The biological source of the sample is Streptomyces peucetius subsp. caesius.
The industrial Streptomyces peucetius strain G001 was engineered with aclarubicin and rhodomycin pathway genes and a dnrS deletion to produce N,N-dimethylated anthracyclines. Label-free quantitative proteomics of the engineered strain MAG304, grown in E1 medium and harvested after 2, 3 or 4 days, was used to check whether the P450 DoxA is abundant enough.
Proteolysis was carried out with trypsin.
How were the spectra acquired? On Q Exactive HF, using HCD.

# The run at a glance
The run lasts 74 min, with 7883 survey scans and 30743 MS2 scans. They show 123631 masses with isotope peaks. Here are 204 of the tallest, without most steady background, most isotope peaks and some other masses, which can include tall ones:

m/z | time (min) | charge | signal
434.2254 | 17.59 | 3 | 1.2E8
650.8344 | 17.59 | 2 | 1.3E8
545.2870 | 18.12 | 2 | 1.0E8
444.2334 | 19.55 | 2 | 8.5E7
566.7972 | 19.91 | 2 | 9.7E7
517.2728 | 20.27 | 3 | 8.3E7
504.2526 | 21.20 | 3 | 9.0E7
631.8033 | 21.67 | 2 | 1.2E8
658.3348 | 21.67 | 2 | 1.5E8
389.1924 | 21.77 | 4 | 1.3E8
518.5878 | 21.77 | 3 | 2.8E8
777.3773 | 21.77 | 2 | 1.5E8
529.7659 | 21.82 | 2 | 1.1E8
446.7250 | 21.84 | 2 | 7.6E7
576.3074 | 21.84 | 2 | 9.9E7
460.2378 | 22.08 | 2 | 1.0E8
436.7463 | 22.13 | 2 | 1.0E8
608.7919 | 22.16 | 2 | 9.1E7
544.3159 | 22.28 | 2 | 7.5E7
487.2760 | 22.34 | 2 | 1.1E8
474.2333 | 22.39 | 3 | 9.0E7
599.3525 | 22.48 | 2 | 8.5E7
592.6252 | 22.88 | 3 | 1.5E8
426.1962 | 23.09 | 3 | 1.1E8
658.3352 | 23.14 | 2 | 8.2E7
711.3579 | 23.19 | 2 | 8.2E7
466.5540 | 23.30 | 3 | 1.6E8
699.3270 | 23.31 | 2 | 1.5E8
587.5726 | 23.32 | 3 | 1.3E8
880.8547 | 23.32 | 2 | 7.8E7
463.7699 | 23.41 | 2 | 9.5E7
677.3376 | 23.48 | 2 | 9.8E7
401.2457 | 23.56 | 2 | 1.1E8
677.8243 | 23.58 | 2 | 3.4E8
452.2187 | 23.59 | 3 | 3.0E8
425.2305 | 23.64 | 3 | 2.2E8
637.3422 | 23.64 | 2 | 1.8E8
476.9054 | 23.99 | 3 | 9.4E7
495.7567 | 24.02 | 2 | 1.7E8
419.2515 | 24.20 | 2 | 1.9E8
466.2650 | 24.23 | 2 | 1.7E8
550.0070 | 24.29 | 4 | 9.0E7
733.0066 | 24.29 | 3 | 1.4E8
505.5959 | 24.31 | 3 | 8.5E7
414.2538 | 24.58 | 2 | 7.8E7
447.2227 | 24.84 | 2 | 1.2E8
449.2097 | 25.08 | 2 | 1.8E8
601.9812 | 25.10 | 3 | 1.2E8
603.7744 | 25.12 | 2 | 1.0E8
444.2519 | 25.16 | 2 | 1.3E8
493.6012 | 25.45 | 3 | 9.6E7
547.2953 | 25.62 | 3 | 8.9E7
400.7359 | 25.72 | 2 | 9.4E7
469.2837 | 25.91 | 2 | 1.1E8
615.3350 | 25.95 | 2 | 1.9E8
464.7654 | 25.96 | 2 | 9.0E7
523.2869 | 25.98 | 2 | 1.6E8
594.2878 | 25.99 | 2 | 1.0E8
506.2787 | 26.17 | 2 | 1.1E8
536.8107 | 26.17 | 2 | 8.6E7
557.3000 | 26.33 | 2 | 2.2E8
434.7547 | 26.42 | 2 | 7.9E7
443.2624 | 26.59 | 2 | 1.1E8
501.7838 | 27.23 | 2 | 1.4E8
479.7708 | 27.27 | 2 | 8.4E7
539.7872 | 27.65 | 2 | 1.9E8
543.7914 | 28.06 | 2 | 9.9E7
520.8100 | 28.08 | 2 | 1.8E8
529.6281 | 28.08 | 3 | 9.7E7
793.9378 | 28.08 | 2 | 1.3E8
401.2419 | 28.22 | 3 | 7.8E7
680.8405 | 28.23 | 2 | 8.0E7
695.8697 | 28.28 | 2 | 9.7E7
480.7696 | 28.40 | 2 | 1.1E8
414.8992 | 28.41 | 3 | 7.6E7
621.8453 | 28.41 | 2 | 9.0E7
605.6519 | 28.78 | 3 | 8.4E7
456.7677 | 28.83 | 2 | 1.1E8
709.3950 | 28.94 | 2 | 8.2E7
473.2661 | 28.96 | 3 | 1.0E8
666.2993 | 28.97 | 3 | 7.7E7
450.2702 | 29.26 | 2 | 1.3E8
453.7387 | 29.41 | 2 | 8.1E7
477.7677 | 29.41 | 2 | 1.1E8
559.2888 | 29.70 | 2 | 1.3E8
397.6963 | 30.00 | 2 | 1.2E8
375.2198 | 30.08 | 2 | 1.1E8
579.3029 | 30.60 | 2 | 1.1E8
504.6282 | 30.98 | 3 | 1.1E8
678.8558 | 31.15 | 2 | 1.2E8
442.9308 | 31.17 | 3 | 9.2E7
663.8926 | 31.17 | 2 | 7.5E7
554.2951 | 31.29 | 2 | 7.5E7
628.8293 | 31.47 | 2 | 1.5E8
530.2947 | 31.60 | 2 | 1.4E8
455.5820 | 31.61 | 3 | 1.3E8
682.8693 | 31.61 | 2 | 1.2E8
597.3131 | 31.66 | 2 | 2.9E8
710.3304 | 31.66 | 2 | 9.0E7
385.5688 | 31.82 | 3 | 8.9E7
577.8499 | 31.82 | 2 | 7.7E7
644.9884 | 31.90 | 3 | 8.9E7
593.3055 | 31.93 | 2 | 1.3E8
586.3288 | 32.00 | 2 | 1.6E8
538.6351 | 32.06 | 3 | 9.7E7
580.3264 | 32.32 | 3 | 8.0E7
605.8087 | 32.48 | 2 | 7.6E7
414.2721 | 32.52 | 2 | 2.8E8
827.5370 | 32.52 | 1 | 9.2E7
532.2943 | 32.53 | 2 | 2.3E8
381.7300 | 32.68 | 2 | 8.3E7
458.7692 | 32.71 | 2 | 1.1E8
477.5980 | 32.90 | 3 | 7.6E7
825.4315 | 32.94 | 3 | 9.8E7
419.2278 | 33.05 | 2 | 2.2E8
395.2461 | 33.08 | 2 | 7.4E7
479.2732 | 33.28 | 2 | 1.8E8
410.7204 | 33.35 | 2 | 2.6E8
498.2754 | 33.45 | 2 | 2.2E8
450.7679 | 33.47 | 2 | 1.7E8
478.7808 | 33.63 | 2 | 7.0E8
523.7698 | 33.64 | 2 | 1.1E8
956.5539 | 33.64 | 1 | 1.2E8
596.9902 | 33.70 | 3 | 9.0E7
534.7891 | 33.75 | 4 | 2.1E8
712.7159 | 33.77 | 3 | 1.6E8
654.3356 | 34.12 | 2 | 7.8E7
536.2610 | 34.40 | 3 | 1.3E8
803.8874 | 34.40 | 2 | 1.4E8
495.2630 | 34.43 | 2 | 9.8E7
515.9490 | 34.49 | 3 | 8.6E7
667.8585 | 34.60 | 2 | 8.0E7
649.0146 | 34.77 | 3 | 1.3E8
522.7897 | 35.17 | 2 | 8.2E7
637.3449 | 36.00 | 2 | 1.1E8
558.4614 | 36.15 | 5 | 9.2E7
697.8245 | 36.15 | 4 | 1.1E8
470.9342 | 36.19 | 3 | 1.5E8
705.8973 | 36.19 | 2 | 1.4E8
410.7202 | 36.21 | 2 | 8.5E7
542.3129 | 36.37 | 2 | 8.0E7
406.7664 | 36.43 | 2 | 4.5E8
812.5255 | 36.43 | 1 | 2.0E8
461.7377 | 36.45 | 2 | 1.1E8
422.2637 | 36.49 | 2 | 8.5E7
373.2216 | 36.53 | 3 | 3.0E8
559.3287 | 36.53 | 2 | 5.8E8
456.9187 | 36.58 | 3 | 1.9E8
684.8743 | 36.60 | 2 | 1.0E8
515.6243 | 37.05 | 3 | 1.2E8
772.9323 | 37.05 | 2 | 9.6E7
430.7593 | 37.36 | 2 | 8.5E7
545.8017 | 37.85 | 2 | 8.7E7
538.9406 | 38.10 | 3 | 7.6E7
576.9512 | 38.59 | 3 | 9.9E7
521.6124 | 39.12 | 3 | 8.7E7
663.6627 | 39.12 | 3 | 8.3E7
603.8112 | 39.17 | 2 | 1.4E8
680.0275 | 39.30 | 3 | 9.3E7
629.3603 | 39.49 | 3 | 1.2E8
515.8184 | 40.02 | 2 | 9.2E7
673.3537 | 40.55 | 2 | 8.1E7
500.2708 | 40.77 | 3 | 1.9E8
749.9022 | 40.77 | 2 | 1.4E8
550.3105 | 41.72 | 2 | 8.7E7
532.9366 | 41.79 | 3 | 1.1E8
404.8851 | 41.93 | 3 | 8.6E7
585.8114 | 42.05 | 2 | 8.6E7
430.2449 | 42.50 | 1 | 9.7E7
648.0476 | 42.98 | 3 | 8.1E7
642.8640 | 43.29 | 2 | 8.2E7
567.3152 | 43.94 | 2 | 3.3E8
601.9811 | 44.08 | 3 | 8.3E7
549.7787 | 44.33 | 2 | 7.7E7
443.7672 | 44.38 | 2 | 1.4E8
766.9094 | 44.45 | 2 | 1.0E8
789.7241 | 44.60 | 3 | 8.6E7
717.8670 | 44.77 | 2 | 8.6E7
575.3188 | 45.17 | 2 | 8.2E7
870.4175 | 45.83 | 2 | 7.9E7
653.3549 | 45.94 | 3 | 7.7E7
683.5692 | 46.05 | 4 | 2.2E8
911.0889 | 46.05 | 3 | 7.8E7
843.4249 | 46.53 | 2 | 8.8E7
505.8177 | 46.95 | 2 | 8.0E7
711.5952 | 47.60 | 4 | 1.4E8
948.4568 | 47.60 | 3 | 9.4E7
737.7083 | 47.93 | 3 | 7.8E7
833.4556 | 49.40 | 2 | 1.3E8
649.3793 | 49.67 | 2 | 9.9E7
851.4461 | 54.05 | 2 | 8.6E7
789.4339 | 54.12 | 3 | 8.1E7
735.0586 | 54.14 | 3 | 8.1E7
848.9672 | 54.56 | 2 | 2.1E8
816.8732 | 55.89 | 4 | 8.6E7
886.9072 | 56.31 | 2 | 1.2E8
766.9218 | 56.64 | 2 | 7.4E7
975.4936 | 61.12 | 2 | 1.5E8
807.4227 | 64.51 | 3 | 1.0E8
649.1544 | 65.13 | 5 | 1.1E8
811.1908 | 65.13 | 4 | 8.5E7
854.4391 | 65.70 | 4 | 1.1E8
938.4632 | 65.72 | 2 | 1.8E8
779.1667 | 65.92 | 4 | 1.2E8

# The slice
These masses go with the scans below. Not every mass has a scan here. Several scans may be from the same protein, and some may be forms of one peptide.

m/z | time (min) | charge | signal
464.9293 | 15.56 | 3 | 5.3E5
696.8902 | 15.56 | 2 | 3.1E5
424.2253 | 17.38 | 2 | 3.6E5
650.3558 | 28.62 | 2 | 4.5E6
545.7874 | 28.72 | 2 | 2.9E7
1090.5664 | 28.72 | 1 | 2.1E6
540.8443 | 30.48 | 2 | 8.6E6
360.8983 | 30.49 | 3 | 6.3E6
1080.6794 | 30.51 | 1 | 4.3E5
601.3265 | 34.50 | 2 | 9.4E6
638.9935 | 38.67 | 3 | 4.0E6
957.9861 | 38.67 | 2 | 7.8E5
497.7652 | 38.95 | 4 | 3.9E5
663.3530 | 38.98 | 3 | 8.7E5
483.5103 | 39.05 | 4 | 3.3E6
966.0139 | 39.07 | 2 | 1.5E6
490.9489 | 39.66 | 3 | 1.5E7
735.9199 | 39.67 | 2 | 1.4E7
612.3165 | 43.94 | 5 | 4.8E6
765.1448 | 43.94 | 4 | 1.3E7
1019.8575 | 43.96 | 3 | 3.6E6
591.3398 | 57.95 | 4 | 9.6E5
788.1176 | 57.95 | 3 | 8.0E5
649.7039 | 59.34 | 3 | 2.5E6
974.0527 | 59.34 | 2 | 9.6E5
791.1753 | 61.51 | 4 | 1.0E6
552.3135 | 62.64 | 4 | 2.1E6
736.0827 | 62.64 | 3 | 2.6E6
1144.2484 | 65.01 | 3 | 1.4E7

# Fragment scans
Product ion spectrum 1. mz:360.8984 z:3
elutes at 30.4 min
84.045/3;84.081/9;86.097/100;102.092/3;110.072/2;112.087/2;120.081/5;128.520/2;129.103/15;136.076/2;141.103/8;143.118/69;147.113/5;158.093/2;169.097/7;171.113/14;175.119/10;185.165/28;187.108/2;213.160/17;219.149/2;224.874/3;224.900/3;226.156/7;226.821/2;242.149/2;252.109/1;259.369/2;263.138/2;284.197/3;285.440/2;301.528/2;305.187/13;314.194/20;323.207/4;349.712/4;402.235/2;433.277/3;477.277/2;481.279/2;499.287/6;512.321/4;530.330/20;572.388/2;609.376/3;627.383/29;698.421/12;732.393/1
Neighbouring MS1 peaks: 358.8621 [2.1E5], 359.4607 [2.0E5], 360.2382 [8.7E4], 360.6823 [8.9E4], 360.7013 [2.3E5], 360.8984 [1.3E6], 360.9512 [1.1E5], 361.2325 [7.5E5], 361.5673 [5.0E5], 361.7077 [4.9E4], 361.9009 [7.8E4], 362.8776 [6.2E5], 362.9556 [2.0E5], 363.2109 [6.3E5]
Putative IDs:
1. GLIVAPPKTGK [high, 99%]
Fragment ions:
  84.081 imm. K-NH3
  86.097 imm. L/I
  129.103 y1-H2O+
  141.103 internal AP-CO
  143.118 a2+
  147.113 y1+
  169.097 internal AP
  171.113 b2+
  185.165 internal IV-CO
  187.108 y2-NH3+
  213.160 internal IV
  226.156 internal PK
  284.197 b3+
  314.194 y6++
  323.207 internal PPK
  349.712 y7++
  433.277 y4+
  481.279 internal PPKTG
  512.321 y5-H2O+
  530.330 y5+
  609.376 y6-H2O+
  627.383 y6+
  698.421 y7+

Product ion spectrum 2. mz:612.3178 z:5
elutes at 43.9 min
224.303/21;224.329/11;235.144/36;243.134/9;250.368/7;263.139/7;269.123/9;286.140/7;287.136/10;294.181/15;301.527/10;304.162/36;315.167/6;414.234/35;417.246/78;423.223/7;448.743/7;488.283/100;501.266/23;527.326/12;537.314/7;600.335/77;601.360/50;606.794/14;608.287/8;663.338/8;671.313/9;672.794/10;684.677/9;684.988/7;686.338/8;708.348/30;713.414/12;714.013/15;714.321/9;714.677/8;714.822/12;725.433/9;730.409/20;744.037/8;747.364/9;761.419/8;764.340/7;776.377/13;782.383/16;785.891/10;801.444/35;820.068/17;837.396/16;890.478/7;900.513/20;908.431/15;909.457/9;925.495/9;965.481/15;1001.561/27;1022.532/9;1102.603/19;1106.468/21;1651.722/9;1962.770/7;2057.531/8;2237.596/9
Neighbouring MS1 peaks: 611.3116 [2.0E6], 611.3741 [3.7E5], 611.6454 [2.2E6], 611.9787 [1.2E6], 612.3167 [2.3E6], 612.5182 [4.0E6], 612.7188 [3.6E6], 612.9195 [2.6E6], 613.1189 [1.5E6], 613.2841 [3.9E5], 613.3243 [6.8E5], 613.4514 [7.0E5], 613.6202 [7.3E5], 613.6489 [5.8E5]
Putative IDs:
1. SVKGEVISSTFDRPAEDHTTVAELAIER [fairly high, 90%]
Fragment ions:
  243.134 internal EL
  286.140 internal GEV
  287.136 y2-NH3+
  304.162 y2+
  315.167 internal KGE
  414.234 internal VKGE
  417.246 y3+
  488.283 y4+
  501.266 b5+
  600.335 b6+
  601.360 y5+
  686.338 b19+++
  713.414 b7+
  730.409 y6+
  782.383 y21+++
  801.444 y7+
  820.068 y22+++
  900.513 y8+
  1001.561 y9+
  1102.603 y10+
Likely also present: YVAKELGYAEGDIEFK, 3+, precursor 611.31. Ions: b2+ 263.139, y2+ 294.181, y3+ 423.223, b7+ 761.419, y7+ 837.396, y8+ 908.431

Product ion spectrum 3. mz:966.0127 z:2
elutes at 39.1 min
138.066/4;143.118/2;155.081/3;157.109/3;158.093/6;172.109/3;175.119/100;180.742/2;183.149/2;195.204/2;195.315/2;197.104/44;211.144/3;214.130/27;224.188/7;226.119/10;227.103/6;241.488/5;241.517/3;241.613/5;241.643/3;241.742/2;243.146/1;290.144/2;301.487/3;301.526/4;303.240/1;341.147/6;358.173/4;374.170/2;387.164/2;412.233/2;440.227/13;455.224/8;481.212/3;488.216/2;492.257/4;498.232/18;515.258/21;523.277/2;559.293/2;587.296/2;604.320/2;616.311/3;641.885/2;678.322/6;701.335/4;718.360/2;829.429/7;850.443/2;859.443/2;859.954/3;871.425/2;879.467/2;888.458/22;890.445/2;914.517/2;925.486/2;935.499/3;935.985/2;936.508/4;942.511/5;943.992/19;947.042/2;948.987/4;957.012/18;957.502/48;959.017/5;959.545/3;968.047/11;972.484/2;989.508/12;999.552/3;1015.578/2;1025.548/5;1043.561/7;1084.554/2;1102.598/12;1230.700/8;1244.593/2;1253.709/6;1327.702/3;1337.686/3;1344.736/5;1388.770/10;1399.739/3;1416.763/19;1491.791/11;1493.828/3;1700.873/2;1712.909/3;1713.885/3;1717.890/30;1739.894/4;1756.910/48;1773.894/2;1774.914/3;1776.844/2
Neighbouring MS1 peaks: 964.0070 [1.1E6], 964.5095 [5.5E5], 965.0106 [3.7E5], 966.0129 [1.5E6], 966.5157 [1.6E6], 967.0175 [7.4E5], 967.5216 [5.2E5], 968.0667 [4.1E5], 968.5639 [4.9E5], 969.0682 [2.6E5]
Putative IDs:
1. GRPEFNKLTPLYPQDR [high, 99%]
Fragment ions:
  157.109 y1-H2O+
  158.093 y1-NH3+
  175.119 y1+
  183.149 internal PL-CO
  197.104 b2-NH3+
  211.144 internal PL
  214.130 b2+
  226.119 internal PQ
  227.103 internal PE
  243.146 internal NK
  290.144 y2+
  341.147 internal PQD
  374.170 internal PEF
  412.233 a4+
  440.227 b4+
  488.216 internal PEFN
  498.232 y4-NH3+
  515.258 y4+
  587.296 b5+
  616.311 internal PEFNK
  678.322 y5+
  701.335 b6+
  829.429 b7+
  850.443 y14-H2O++
  859.443 y14++
  871.425 y7-NH3+
  888.458 y7+
  914.517 a8+
  925.486 b8-NH3+
  942.511 b8+
  957.012 precursor-H2O++
  957.502 precursor-NH3++
  972.484 y8-NH3+
  989.508 y8+
  1025.548 b9-H2O+
  1043.561 b9+
  1102.598 y9+
  1230.700 y10+
  1253.709 b11+
  1327.702 y11-NH3+
  1344.736 y11+
  1388.770 a12+
  1399.739 b12-NH3+
  1416.763 b12+
  1491.791 y12+
  1700.873 y14-NH3+
  1717.890 y14+
  1739.894 b15-NH3+
  1756.910 b15+

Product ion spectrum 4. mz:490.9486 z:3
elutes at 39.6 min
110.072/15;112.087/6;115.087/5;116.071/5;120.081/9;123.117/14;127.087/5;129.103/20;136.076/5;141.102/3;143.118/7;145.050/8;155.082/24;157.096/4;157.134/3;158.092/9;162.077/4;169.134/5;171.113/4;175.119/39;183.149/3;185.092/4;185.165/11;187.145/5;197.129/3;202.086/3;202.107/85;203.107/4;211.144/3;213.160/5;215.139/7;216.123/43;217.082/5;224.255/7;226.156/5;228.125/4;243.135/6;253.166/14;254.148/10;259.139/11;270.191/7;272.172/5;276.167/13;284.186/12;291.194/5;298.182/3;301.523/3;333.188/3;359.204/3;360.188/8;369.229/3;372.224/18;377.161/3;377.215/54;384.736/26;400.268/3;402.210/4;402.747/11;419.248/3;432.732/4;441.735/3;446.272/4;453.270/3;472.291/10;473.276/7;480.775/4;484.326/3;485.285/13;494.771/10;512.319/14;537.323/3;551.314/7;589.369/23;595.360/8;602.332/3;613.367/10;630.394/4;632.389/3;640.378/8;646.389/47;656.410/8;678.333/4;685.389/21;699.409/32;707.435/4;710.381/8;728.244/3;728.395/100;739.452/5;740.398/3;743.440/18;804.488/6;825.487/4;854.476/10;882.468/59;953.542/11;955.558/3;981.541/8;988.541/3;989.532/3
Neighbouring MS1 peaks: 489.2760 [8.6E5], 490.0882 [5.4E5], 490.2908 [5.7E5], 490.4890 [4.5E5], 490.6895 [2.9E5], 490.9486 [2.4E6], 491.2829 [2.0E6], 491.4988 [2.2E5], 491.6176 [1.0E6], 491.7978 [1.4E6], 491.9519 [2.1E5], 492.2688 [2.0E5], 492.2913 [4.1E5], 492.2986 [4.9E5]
Putative IDs:
1. LRLETDPGVLTTR [high, 99%]
Fragment ions:
  112.087 imm. R-NH3
  127.087 b2-NH3++
  129.103 internal GV-CO
  155.082 internal PG
  157.096 internal GV
  158.092 y1-NH3+
  175.119 y1+
  185.165 internal VL-CO
  187.145 internal LT-CO
  197.129 internal LT-H2O
  213.160 internal VL
  215.139 internal LT
  217.082 internal TD
  243.135 internal LE
  253.166 b2-NH3+
  254.148 internal PGV
  259.139 y2-NH3+
  270.191 b2+
  276.167 y2+
  298.182 b5-H2O++
  359.204 y3-H2O+
  360.188 y3-NH3+
  372.224 y7++
  377.215 y3+
  432.732 b8-H2O++
  441.735 b8++
  472.291 y4-H2O+
  473.276 y4-NH3+
  484.326 a4+
  512.319 b4+
  589.369 y5+
  595.360 b5-H2O+
  613.367 b5+
  646.389 y6+
  710.381 b6-H2O+
  728.395 b6+
  743.440 y7+
  854.476 a8+
  882.468 b8+
  953.542 a9+
  981.541 b9+

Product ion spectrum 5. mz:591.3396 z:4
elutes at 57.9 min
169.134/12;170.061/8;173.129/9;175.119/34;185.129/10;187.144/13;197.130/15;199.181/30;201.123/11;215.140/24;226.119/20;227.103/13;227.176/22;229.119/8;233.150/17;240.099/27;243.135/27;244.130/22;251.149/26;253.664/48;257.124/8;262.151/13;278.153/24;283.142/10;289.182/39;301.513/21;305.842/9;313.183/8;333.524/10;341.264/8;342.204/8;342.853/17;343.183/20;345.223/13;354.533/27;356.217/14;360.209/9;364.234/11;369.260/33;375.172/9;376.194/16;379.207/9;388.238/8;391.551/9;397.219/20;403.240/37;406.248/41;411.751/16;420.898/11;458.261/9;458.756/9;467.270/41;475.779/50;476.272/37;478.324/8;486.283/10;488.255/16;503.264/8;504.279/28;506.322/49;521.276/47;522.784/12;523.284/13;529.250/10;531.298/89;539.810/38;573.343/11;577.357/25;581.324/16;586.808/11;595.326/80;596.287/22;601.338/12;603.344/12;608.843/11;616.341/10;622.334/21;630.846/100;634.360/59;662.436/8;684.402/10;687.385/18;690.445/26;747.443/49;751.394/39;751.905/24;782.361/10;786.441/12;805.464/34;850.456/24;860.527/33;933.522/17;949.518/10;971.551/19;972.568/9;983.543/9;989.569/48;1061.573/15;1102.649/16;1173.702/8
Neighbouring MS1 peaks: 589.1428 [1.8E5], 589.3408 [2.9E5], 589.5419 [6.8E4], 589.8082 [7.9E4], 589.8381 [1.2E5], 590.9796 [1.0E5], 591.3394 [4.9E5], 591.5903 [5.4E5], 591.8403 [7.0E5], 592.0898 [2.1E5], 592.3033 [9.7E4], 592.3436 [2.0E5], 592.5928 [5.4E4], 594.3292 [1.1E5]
Putative IDs:
1. RVLHALDQQQAIELLLDKMK [high, 99%]
Fragment ions:
  185.129 internal AL
  199.181 internal LL-CO
  201.123 internal LD-CO
  215.140 internal IE-CO
  227.176 internal LL
  229.119 internal LD
  243.135 internal IE
  244.130 internal DK
  251.149 internal LH
  253.664 b4++
  257.124 internal QQ
  278.153 y2+
  289.182 b5++
  341.264 a3+
  342.204 internal LLD
  354.533 b9+++
  356.217 internal IEL
  369.260 b3+
  375.172 internal DKM
  388.238 y3-H2O+
  397.219 b10+++
  403.240 b7++
  406.248 y3+
  420.898 b11+++
  458.261 b8-H2O++
  458.756 b8-NH3++
  467.270 b8++
  478.324 a4+
  486.283 y8-H2O++
  488.255 internal LDKM
  503.264 y4-H2O+
  506.322 b4+
  521.276 y4+
  522.784 b9-NH3++
  523.284 b9-NH3++ M+1
  531.298 b9++
  577.357 b5+
  586.808 b10-NH3++
  595.326 b10++
  616.341 y5-H2O+
  622.334 b11-NH3++
  630.846 b11++
  634.360 y5+
  687.385 b12++
  690.445 b6+
  747.443 y6+
  751.905 b13++
  805.464 b7+
  860.527 y7+
  933.522 b8+
  971.551 y8-H2O+
  989.569 y8+
  1061.573 b9+
  1102.649 y9+
  1173.702 y10+

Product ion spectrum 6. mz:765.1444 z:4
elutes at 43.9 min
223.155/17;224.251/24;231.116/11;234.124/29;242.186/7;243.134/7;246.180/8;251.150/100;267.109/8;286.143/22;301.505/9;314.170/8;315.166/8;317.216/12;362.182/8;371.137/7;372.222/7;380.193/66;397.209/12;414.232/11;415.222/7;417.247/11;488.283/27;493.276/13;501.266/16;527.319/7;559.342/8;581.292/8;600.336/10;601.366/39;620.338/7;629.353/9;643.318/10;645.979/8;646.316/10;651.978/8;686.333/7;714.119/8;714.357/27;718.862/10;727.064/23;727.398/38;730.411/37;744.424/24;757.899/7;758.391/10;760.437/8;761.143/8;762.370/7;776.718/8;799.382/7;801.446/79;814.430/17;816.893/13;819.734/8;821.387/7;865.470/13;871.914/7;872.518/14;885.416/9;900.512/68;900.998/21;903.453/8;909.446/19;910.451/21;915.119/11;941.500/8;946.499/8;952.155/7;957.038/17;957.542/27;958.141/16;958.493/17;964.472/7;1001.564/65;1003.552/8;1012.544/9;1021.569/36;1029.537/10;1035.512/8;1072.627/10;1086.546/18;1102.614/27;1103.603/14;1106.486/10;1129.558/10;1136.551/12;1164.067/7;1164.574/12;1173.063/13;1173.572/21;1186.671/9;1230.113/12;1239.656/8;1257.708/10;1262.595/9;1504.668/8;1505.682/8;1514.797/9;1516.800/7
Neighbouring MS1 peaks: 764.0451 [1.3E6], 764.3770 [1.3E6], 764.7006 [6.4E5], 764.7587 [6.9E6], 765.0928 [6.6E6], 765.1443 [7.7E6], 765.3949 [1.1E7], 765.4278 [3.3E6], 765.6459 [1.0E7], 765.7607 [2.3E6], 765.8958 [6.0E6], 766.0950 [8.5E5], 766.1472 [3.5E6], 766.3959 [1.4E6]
Same neutral mass as scan 2, in a different charge state and at about the same time. The peaks in common include that scan's y3+, y4+, y5+, y6+, y7+, y8+, y9+ and y10+.
Putative IDs:
1. SVKGEVISSTFDRPAEDHTTVAELAIER [high, 99%]
Fragment ions:
  314.170 internal AEL
  315.166 internal KGE
  372.222 b4+
  414.232 internal VKGE
  417.247 y3+
  488.283 y4+
  501.266 b5+
  600.336 b6+
  601.366 y5+
  620.338 y11++
  686.333 b19+++
  730.411 y6+
  776.718 b22+++
  801.446 y7+
  819.734 b23+++
  900.512 y8+
  915.119 y25+++
  1001.564 y9+
  1035.512 y18++
  1102.614 y10+
  1129.558 y20++
  1164.067 y21-H2O++
  1164.574 b22++
  1173.063 y21++
  1173.572 y21++ M+1
  1239.656 y11+
Likely also present: IHEIATIEQANSIKGQLEAVK, 3+, precursor 764.76. Ions: y2+ 246.180, b2+ 251.150, y3+ 317.216, b3+ 380.193, b4+ 493.276, y5+ 559.342, y7+ 744.424, y8+ 872.518, y11+ 1186.671, y12+ 1257.708

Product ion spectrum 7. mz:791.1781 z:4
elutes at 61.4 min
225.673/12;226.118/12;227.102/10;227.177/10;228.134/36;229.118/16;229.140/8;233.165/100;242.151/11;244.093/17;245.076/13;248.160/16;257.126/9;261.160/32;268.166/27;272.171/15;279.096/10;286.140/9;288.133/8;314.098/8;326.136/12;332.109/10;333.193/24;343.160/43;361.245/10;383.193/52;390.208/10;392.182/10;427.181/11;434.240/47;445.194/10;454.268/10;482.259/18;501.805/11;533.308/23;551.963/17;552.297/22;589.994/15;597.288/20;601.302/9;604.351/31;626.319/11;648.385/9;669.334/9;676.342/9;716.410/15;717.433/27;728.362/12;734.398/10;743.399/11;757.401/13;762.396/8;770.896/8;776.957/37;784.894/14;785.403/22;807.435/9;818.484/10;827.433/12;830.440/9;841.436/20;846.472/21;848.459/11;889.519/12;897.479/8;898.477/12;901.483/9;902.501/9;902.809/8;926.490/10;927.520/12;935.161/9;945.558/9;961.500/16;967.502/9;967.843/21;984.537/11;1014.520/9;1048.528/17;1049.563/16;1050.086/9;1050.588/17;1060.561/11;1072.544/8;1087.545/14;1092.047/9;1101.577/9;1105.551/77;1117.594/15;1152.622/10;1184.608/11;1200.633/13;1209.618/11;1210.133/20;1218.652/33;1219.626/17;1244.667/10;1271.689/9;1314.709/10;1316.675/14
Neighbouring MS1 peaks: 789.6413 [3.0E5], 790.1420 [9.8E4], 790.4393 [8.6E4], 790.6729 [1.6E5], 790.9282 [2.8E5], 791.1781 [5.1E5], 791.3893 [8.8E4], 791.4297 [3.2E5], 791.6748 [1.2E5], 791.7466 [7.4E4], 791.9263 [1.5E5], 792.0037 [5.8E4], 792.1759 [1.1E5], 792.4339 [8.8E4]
Putative IDs:
1. IFPAVDVDASGTRKEEILLGSDELAVTWK picked at isotope +2 [fairly high, 90%]
Fragment ions:
  233.165 a2+
  261.160 b2+
  268.166 internal PAV
  286.140 internal AVD
  314.098 internal SDE-H2O
  332.109 internal SDE
  333.193 y2+
  383.193 internal PAVD
  434.240 y3+
  445.194 internal SDEL
  482.259 internal PAVDV
  533.308 y4+
  597.288 internal PAVDVD
  601.302 y11-NH3++
  604.351 y5+
  717.433 y6+
  762.396 y28++++
  785.403 b15-NH3++
  846.472 y7+
  961.500 y8+
  1048.528 y9+
  1072.544 b11+
  1087.545 y10-H2O+
  1105.551 y10+
  1200.633 y11-H2O+
  1209.618 y22++
  1218.652 y11+
  1314.709 y12-NH3+
  1316.675 y24++

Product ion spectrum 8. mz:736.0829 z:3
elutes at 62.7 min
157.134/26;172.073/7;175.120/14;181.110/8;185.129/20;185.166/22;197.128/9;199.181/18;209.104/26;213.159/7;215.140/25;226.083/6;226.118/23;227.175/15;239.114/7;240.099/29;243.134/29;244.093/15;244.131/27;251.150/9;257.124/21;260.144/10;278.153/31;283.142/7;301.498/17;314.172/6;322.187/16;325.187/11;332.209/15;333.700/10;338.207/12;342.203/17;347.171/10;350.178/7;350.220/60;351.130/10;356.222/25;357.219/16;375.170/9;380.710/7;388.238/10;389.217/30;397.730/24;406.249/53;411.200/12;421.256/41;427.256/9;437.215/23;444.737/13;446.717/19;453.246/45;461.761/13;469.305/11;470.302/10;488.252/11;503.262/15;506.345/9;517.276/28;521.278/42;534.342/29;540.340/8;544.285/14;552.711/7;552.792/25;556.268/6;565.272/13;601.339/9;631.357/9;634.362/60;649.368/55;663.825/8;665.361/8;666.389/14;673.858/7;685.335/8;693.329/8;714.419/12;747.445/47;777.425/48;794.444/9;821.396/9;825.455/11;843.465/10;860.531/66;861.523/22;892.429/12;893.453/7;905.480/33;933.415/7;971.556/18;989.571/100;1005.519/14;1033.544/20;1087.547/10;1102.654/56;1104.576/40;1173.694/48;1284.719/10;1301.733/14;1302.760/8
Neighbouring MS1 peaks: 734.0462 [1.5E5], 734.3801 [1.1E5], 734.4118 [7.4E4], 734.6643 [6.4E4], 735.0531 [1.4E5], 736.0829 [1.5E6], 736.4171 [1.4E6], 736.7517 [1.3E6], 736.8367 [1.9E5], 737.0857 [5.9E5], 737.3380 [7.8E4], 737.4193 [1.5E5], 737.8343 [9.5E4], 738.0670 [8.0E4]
Against scan 5, the neutral mass is about 156.10 Da lighter. Recurring here: scan 5's y3+, y4+, y5+, y6+, y7+, y8+, y9+ and y10+. Moved by the same mass: that scan's b3+ to 213.159 (b2+ here), b4+ to 350.220 (b3+ here), b5+ to 421.256 (b4+ here), b6+ to 534.342 (b5+ here), b7+ to 649.368 (b6+ here).
Putative IDs:
1. VLHALDQQQAIELLLDKMK [high, 99%]
Fragment ions:
  157.134 internal AL-CO
  181.110 internal HA-CO
  185.129 internal AL
  185.166 a2+
  199.181 internal LL-CO
  209.104 internal HA
  213.159 b2+
  215.140 internal IE-CO
  227.175 internal LL
  243.134 internal IE
  244.093 internal DQ
  244.131 internal DK
  251.150 internal LH
  257.124 internal QQ
  260.144 y2-H2O+
  278.153 y2+
  314.172 internal AIE
  322.187 internal LHA
  325.187 b6++
  332.209 b3-H2O+
  342.203 internal LLD
  350.220 b3+
  375.170 internal DKM
  388.238 y3-H2O+
  389.217 b7++
  406.249 y3+
  421.256 b4+
  427.256 internal AIEL
  437.215 internal HALD
  444.737 b8-NH3++
  453.246 b8++
  469.305 internal IELL
  488.252 internal LDKM
  503.262 y4-H2O+
  506.345 a5+
  517.276 b9++
  521.278 y4+
  534.342 b5+
  544.285 b10-NH3++
  552.792 b10++
  631.357 b6-H2O+
  634.362 y5+
  649.368 b6+
  665.361 y17+++
  673.858 b12++
  747.445 y6+
  777.425 b7+
  860.531 y7+
  905.480 b8+
  971.556 y8-H2O+
  989.571 y8+
  1033.544 b9+
  1087.547 b10-NH3+
  1102.654 y9+
  1104.576 b10+
  1173.694 y10+
  1284.719 y11-NH3+

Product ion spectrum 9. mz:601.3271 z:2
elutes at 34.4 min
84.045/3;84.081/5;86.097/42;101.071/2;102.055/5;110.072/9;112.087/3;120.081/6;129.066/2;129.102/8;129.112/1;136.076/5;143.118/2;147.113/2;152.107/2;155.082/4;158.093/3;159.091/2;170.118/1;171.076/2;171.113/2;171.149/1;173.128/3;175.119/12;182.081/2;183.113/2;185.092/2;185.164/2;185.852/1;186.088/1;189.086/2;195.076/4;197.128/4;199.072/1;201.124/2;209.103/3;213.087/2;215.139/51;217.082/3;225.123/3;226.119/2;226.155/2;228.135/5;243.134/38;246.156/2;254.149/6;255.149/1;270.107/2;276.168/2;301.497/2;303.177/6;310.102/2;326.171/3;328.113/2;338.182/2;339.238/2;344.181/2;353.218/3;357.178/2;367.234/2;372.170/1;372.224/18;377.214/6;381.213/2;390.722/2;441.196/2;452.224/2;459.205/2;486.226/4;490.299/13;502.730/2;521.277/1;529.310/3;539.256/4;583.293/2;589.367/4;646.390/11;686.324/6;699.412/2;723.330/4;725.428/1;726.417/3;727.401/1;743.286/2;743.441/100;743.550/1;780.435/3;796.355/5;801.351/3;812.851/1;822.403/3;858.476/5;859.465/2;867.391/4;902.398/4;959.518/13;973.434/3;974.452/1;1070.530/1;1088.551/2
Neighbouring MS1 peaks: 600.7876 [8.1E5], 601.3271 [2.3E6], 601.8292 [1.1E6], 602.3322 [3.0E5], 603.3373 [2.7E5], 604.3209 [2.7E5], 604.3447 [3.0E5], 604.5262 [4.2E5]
Compared with scan 4, the neutral mass is about 269.18 Da lighter. Recurring here: that scan's y1+, y2+, y3+, y5+, y6+, y7+ and y7++. Moved by the same mass: that scan's b4+ to 243.134 (b2+ here), b5+ to 344.181 (b3+ here), b6+ to 459.205 (b4+ here).
Putative IDs:
1. LETDPGVLTTR [high, 99%]
Fragment ions:
  84.045 imm. E-H2O
  86.097 imm. L/I
  102.055 imm. E
  112.087 imm. R-NH3
  129.112 imm. R
  155.082 internal PG
  158.093 y1-NH3+
  175.119 y1+
  185.092 internal DP-CO
  189.086 internal TD-CO
  199.072 internal TD-H2O
  213.087 internal DP
  215.139 a2+
  217.082 internal TD
  225.123 b2-H2O+
  243.134 b2+
  254.149 internal PGV
  270.107 internal DPG
  276.168 y2+
  326.171 b3-H2O+
  344.181 b3+
  367.234 internal PGVL
  372.224 y7++
  377.214 y3+
  441.196 b4-H2O+
  459.205 b4+
  490.299 y4+
  589.367 y5+
  646.390 y6+
  725.428 y7-H2O+
  726.417 y7-NH3+
  743.441 y7+
  858.476 y8+
  959.518 y9+
  1088.551 y10+

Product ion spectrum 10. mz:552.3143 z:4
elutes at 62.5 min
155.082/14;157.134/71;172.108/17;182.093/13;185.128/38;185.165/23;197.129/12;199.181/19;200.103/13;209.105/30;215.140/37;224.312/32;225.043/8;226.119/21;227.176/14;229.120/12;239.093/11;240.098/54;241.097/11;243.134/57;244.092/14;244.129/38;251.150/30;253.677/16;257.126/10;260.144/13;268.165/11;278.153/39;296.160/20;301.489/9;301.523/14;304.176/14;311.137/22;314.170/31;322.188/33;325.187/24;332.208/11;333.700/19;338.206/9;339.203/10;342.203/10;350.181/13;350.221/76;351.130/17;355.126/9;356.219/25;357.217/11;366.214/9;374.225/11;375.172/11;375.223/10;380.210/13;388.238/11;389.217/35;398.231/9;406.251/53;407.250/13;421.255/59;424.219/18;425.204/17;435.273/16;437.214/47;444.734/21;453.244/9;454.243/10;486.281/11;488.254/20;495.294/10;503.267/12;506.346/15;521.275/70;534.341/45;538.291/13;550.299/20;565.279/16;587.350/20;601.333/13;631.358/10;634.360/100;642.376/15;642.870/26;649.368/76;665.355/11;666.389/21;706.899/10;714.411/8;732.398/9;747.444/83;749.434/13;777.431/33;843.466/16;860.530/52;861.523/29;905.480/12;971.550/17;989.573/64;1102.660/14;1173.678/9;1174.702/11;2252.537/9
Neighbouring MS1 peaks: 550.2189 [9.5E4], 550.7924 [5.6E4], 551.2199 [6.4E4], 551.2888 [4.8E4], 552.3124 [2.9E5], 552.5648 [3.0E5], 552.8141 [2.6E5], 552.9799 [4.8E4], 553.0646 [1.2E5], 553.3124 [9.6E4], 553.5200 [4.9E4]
The same neutral mass as scan 8, at another charge and at about the same time. Shared peaks include scan 8's y4+, y5+, y6+, y7+, y8+, y9+, y10+ and y17+++.
Putative IDs:
1. VLHALDQQQAIELLLDKMK [high, 99%]
Fragment ions:
  157.134 internal AL-CO
  172.108 internal QA-CO
  185.128 internal AL
  185.165 a2+
  199.181 internal LL-CO
  200.103 internal QA
  209.105 internal HA
  215.140 internal IE-CO
  227.176 internal LL
  229.120 internal LD
  243.134 internal IE
  244.092 internal DQ
  244.129 internal DK
  251.150 internal LH
  257.126 internal QQ
  260.144 y2-H2O+
  278.153 y2+
  296.160 internal AIE-H2O
  314.170 internal AIE
  322.188 internal LHA
  325.187 b6++
  332.208 b3-H2O+
  338.206 internal IEL-H2O
  342.203 internal LLD
  350.221 b3+
  356.219 internal IEL
  357.217 internal LDK
  374.225 y6++
  375.172 internal DKM
  380.210 b7-H2O++
  388.238 y3-H2O+
  389.217 b7++
  406.251 y3+
  421.255 b4+
  435.273 internal LHAL
  437.214 internal HALD
  444.734 b8-NH3++
  453.244 b8++
  486.281 y8-H2O++
  488.254 internal LDKM
  495.294 y8++
  503.267 y4-H2O+
  506.346 a5+
  521.275 y4+
  534.341 b5+
  587.350 y10++
  631.358 b6-H2O+
  634.360 y5+
  642.376 y11-H2O++
  642.870 y11-NH3++
  649.368 b6+
  665.355 y17+++
  706.899 y12-NH3++
  747.444 y6+
  749.434 a7+
  777.431 b7+
  860.530 y7+
  905.480 b8+
  971.550 y8-H2O+
  989.573 y8+
  1102.660 y9+
  1173.678 y10+

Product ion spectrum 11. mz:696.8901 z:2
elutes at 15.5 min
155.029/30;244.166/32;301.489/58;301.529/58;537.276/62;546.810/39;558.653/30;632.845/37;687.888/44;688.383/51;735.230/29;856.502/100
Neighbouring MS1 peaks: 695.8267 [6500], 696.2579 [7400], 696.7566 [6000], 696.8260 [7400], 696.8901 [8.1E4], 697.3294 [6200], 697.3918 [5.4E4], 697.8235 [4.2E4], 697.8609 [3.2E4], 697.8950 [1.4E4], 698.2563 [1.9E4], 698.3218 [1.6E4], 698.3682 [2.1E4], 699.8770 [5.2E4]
Putative IDs:
1. KGDHVTGAVRQPK [fairly high, 90%]
Fragment ions:
  244.166 y2+
  537.276 b5+
  546.810 y10++
  632.845 y12++
  687.888 precursor-H2O++
  688.383 precursor-NH3++
  856.502 y8+

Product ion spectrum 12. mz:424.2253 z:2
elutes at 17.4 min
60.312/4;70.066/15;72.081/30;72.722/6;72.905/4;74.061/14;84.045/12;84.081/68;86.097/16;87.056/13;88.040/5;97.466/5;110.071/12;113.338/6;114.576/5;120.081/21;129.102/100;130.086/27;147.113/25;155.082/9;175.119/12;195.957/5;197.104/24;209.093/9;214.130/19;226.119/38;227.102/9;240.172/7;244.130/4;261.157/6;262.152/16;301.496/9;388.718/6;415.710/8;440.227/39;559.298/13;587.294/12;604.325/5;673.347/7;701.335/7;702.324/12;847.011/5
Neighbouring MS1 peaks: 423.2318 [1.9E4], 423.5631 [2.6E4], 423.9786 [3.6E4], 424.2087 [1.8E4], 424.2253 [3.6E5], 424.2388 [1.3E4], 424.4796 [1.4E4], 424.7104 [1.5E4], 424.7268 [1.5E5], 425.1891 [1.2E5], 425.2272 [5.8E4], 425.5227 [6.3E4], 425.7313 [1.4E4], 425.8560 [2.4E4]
Compared with scan 3, the neutral mass is about 1083.57 Da lighter. Shared peaks include scan 3's b2+, b4+, b5+ and b6+. Moved by the same mass: scan 3's y11+ to 261.157 (y2+ here).
Putative IDs:
1. GRPEFNK [fairly high, 95%]
Fragment ions:
  70.066 imm. P
  84.045 imm. E-H2O
  84.081 imm. K-NH3
  87.056 imm. N
  120.081 imm. F
  129.102 y1-H2O+
  130.086 y1-NH3+
  147.113 y1+
  197.104 b2-NH3+
  214.130 b2+
  244.130 y2-NH3+
  261.157 y2+
  415.710 precursor-NH3++
  440.227 b4+
  559.298 a5+
  587.294 b5+
  673.347 a6+
  701.335 b6+

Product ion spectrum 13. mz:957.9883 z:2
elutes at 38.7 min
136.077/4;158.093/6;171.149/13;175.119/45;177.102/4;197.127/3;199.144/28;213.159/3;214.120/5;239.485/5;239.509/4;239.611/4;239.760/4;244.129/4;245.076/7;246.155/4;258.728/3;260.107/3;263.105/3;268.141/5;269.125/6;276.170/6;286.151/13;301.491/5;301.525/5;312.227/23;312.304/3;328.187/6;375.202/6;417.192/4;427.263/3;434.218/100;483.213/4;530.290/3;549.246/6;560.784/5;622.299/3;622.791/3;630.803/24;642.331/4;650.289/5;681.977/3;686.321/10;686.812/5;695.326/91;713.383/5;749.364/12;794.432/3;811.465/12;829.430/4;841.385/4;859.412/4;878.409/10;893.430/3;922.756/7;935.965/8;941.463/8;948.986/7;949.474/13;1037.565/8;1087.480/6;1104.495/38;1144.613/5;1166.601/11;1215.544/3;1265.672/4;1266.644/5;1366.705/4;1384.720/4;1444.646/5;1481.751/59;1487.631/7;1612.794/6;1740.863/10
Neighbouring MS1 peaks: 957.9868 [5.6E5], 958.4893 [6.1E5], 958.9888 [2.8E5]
Putative IDs:
1. VVLVDERPEEVTDMQR [high, 99%]
Fragment ions:
  158.093 y1-NH3+
  171.149 a2+
  175.119 y1+
  199.144 b2+
  213.159 internal VL
  245.076 internal DE
  260.107 internal MQ
  286.151 y2-NH3+
  312.227 b3+
  328.187 internal LVD
  417.192 y3-NH3+
  434.218 y3+
  549.246 y4+
  622.299 y10-NH3++
  630.803 y10++
  650.289 y5+
  686.321 y11-H2O++
  686.812 y11-NH3++
  695.326 y11++
  749.364 y6+
  794.432 b7-NH3+
  811.465 b7+
  878.409 y7+
  948.986 precursor-H2O++
  949.474 precursor-NH3++
  1037.565 b9+
  1087.480 y9-NH3+
  1104.495 y9+
  1166.601 b10+
  1265.672 b11+
  1366.705 b12+
  1481.751 b13+
  1487.631 y12-NH3+
  1612.794 b14+
  1740.863 b15+

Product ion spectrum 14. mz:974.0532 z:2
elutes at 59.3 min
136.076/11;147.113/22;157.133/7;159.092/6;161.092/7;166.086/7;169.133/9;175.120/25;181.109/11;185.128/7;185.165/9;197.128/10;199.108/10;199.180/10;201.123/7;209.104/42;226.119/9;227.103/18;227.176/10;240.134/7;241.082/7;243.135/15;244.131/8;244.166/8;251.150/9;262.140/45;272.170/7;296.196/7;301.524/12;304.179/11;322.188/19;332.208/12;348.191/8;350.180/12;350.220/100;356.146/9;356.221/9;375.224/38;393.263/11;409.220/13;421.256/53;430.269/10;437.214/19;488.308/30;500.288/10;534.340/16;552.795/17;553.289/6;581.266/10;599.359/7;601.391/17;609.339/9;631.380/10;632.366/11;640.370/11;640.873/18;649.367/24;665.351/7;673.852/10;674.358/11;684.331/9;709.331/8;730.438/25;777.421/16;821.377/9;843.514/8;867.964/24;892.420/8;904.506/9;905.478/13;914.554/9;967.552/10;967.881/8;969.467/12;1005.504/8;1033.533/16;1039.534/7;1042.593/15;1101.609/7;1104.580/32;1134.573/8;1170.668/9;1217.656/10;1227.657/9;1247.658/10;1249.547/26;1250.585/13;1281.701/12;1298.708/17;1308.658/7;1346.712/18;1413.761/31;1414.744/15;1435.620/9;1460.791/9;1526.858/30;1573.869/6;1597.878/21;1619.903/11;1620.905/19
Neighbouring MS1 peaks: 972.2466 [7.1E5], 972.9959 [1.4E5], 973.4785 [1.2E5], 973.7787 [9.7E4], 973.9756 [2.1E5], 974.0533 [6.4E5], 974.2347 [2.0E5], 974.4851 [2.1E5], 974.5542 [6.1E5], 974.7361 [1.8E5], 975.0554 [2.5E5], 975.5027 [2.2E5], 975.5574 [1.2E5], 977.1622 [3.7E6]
Relative to scan 8, this peptide measures about 259.14 Da lighter. Recurring here: that scan's b5+, b6+, b7+, b8+, b9+, b10+, b10++ and b12++. Shifted by that mass: that scan's y3+ to 147.113 (y1+ here), y4+ to 262.140 (y2+ here), y5+ to 375.224 (y3+ here), y6+ to 488.308 (y4+ here), y7+ to 601.391 (y5+ here).
Putative IDs:
1. VLHALDQQQAIELLLDK [high, 99%]
Fragment ions:
  147.113 y1+
  157.133 internal AL-CO
  181.109 internal HA-CO
  185.128 internal AL
  185.165 a2+
  199.180 internal LL-CO
  209.104 internal HA
  227.176 internal LL
  243.135 internal IE
  244.131 y2-H2O+
  251.150 internal LH
  262.140 y2+
  322.188 internal LHA
  332.208 b3-H2O+
  350.220 b3+
  375.224 y3+
  393.263 a4+
  421.256 b4+
  437.214 internal HALD
  488.308 y4+
  534.340 b5+
  552.795 b10++
  601.391 y5+
  609.339 b11++
  640.873 y11-H2O++
  649.367 b6+
  665.351 b12-NH3++
  673.852 b12++
  674.358 b12++ M+1
  730.438 y6+
  777.421 b7+
  843.514 y7+
  867.964 y15++
  905.478 b8+
  914.554 y8+
  1033.533 b9+
  1104.580 b10+
  1170.668 y10+
  1217.656 b11+
  1281.701 y11-NH3+
  1298.708 y11+
  1346.712 b12+
  1413.761 y12+
  1526.858 y13+
  1597.878 y14+

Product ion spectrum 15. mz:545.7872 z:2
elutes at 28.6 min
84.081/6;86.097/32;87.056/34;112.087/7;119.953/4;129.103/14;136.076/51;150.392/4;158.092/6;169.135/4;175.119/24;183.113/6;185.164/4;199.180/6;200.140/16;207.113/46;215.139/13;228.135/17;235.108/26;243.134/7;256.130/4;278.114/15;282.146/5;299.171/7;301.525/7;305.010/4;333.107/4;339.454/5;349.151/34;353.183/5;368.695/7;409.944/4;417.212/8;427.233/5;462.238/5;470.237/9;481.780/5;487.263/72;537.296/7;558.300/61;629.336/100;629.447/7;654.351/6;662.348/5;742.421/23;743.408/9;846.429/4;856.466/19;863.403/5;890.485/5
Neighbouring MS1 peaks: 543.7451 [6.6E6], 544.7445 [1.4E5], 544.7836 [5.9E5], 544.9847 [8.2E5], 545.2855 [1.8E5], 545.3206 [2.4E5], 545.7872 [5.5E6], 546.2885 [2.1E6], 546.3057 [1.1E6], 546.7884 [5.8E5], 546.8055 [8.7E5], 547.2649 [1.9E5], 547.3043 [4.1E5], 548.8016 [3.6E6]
Putative IDs:
1. AYNLAAPASGR [high, 99%]
Fragment ions:
  86.097 imm. L/I
  87.056 imm. N
  112.087 imm. R-NH3
  136.076 imm. Y
  158.092 y1-NH3+
  175.119 y1+
  200.140 internal NL-CO
  207.113 a2+
  228.135 internal NL
  235.108 b2+
  256.130 internal PAS
  278.114 internal YN
  299.171 internal NLA
  349.151 b3+
  462.238 b4+
  470.237 y5-NH3+
  487.263 y5+
  558.300 y6+
  629.336 y7+
  742.421 y8+
  856.466 y9+

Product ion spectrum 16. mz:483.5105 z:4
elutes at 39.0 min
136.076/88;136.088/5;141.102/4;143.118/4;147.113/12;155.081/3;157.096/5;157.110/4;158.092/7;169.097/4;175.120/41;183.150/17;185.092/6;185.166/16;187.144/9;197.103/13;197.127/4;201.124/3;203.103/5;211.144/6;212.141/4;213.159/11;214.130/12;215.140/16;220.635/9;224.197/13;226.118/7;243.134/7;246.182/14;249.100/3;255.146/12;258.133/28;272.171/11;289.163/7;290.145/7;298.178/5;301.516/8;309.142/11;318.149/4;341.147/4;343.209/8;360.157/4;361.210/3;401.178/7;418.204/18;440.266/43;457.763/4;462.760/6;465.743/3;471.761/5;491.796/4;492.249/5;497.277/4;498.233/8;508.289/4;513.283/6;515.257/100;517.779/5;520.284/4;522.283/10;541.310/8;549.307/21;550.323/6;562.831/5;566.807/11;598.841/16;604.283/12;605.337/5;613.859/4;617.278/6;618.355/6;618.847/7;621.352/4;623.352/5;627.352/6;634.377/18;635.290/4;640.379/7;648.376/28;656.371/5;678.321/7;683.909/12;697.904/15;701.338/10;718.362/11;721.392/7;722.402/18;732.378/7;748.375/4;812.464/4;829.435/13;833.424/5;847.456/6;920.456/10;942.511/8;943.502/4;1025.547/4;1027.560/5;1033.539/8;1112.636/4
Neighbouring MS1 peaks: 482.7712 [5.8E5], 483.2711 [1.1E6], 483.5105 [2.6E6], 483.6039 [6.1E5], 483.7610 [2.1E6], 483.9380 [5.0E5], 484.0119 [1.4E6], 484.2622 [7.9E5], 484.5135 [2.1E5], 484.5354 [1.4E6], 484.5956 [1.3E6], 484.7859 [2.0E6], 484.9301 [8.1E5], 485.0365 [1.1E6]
The same neutral mass as scan 3, in a different charge state and at about the same time. Shared peaks include that scan's b2+, b6+, b7+, b8+, y1+, y2+, y4+ and y5+.
Putative IDs:
1. GRPEFNKLTPLYPQDR [high, 99%]
Fragment ions:
  136.076 imm. Y
  157.110 y1-H2O+
  158.092 y1-NH3+
  175.120 y1+
  197.103 b2-NH3+
  214.130 b2+
  258.133 y4++
  290.145 y2+
  341.147 internal PQD
  401.178 y3-NH3+
  418.204 y3+
  462.760 b8-H2O++
  471.761 b8++
  498.233 y4-NH3+
  513.283 b9-H2O++
  515.257 y4+
  522.283 b9++
  618.355 b11-H2O++
  618.847 b11-NH3++
  627.352 b11++
  678.321 y5+
  701.338 b6+
  829.435 b7+
  942.511 b8+
  1025.547 b9-H2O+

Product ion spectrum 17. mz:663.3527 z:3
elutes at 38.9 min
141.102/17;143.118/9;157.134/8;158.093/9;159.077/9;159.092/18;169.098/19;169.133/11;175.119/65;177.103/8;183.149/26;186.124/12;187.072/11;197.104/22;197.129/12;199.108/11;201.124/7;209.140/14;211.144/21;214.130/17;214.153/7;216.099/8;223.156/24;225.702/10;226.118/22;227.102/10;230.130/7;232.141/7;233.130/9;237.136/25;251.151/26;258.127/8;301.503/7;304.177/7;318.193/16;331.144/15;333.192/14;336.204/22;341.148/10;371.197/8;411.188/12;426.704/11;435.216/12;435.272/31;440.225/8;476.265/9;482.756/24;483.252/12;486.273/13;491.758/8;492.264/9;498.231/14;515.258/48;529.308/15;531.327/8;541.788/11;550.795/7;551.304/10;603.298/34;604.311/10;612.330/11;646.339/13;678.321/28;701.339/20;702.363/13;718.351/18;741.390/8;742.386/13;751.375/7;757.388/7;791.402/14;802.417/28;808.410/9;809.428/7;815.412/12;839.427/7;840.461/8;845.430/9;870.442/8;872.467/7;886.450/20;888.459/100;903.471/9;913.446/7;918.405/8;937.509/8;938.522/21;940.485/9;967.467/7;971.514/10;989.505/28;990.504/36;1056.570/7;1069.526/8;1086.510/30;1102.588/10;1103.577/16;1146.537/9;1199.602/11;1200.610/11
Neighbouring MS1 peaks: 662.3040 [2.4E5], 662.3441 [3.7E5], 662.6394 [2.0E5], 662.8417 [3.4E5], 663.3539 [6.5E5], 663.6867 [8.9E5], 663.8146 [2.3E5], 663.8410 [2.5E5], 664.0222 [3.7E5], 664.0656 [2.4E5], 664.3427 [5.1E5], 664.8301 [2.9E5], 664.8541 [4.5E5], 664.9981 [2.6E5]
Compared with scan 16, this peptide measures about 57.02 Da heavier. Recurring here: that scan's b2+, b6+, y1+, y4+ and y5+. Shifted by that mass, divided by the ion's charge: that scan's b7+ to 886.450, b9++ to 550.795.
Putative IDs:
1. GRPEFNK[+57.0215]LTPLYPQDR [fairly high, 90%]
Fragment ions:
  158.093 y1-NH3+
  175.119 y1+
  197.104 b2-NH3+
  214.130 b2+
  341.148 internal PQD
  435.216 b7-NH3++
  440.225 b4+
  491.758 b8-NH3++
  492.264 b8-NH3++ M+1
  498.231 y4-NH3+
  515.258 y4+
  541.788 b9-H2O++
  550.795 b9++
  678.321 y5+
  701.339 b6+
  791.402 y6+
  839.427 y13++
  870.442 y7-H2O+
  886.450 b7+
  888.459 y7+
  989.505 y8+
  1102.588 y9+

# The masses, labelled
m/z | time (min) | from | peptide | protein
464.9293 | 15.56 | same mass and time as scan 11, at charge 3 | KGDHVTGAVRQPK | rho
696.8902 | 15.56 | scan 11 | KGDHVTGAVRQPK | rho
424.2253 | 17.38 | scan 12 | GRPEFNK | rho
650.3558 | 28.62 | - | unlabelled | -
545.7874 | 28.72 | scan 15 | AYNLAAPASGR | rho
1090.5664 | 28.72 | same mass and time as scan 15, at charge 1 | AYNLAAPASGR | rho
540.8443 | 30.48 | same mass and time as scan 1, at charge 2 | GLIVAPPKTGK | rho
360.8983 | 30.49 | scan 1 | GLIVAPPKTGK | rho
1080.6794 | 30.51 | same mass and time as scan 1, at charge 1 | GLIVAPPKTGK | rho
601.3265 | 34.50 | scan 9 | LETDPGVLTTR | rho
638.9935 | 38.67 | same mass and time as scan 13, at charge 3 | VVLVDERPEEVTDMQR | rho
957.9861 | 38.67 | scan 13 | VVLVDERPEEVTDMQR | rho
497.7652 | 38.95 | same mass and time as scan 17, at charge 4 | GRPEFNK[+57.0215]LTPLYPQDR | rho
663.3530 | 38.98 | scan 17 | GRPEFNK[+57.0215]LTPLYPQDR | rho
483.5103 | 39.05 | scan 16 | GRPEFNKLTPLYPQDR | rho
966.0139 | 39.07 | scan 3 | GRPEFNKLTPLYPQDR | rho
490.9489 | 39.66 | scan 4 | LRLETDPGVLTTR | rho
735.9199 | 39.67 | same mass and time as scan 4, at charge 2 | LRLETDPGVLTTR | rho
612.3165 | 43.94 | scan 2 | SVKGEVISSTFDRPAEDHTTVAELAIER | rho
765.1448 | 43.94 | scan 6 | SVKGEVISSTFDRPAEDHTTVAELAIER | rho
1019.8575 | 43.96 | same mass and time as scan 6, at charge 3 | SVKGEVISSTFDRPAEDHTTVAELAIER | rho
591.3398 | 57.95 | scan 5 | RVLHALDQQQAIELLLDKMK | rho
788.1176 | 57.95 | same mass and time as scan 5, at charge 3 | RVLHALDQQQAIELLLDKMK | rho
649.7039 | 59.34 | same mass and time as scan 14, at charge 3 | VLHALDQQQAIELLLDK | rho
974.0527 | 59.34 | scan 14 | VLHALDQQQAIELLLDK | rho
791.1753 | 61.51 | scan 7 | IFPAVDVDASGTRKEEILLGSDELAVTWK picked at isotope +2 | rho
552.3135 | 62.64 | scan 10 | VLHALDQQQAIELLLDKMK | rho
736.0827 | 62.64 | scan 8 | VLHALDQQQAIELLLDKMK | rho
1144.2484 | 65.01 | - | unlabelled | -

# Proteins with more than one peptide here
- Scans 1, 2, 3, 4, 5, 6, 7, 8, 9, 10, 11, 12, 13, 14, 15, 16 and 17: 13 peptides of Transcription termination factor Rho (rho, A0ABY6IBZ3). These scans cover residues 351-363, 390-418, 432-442, 464-507, 531-541, 612-640 and 643-662 of its 686 residues.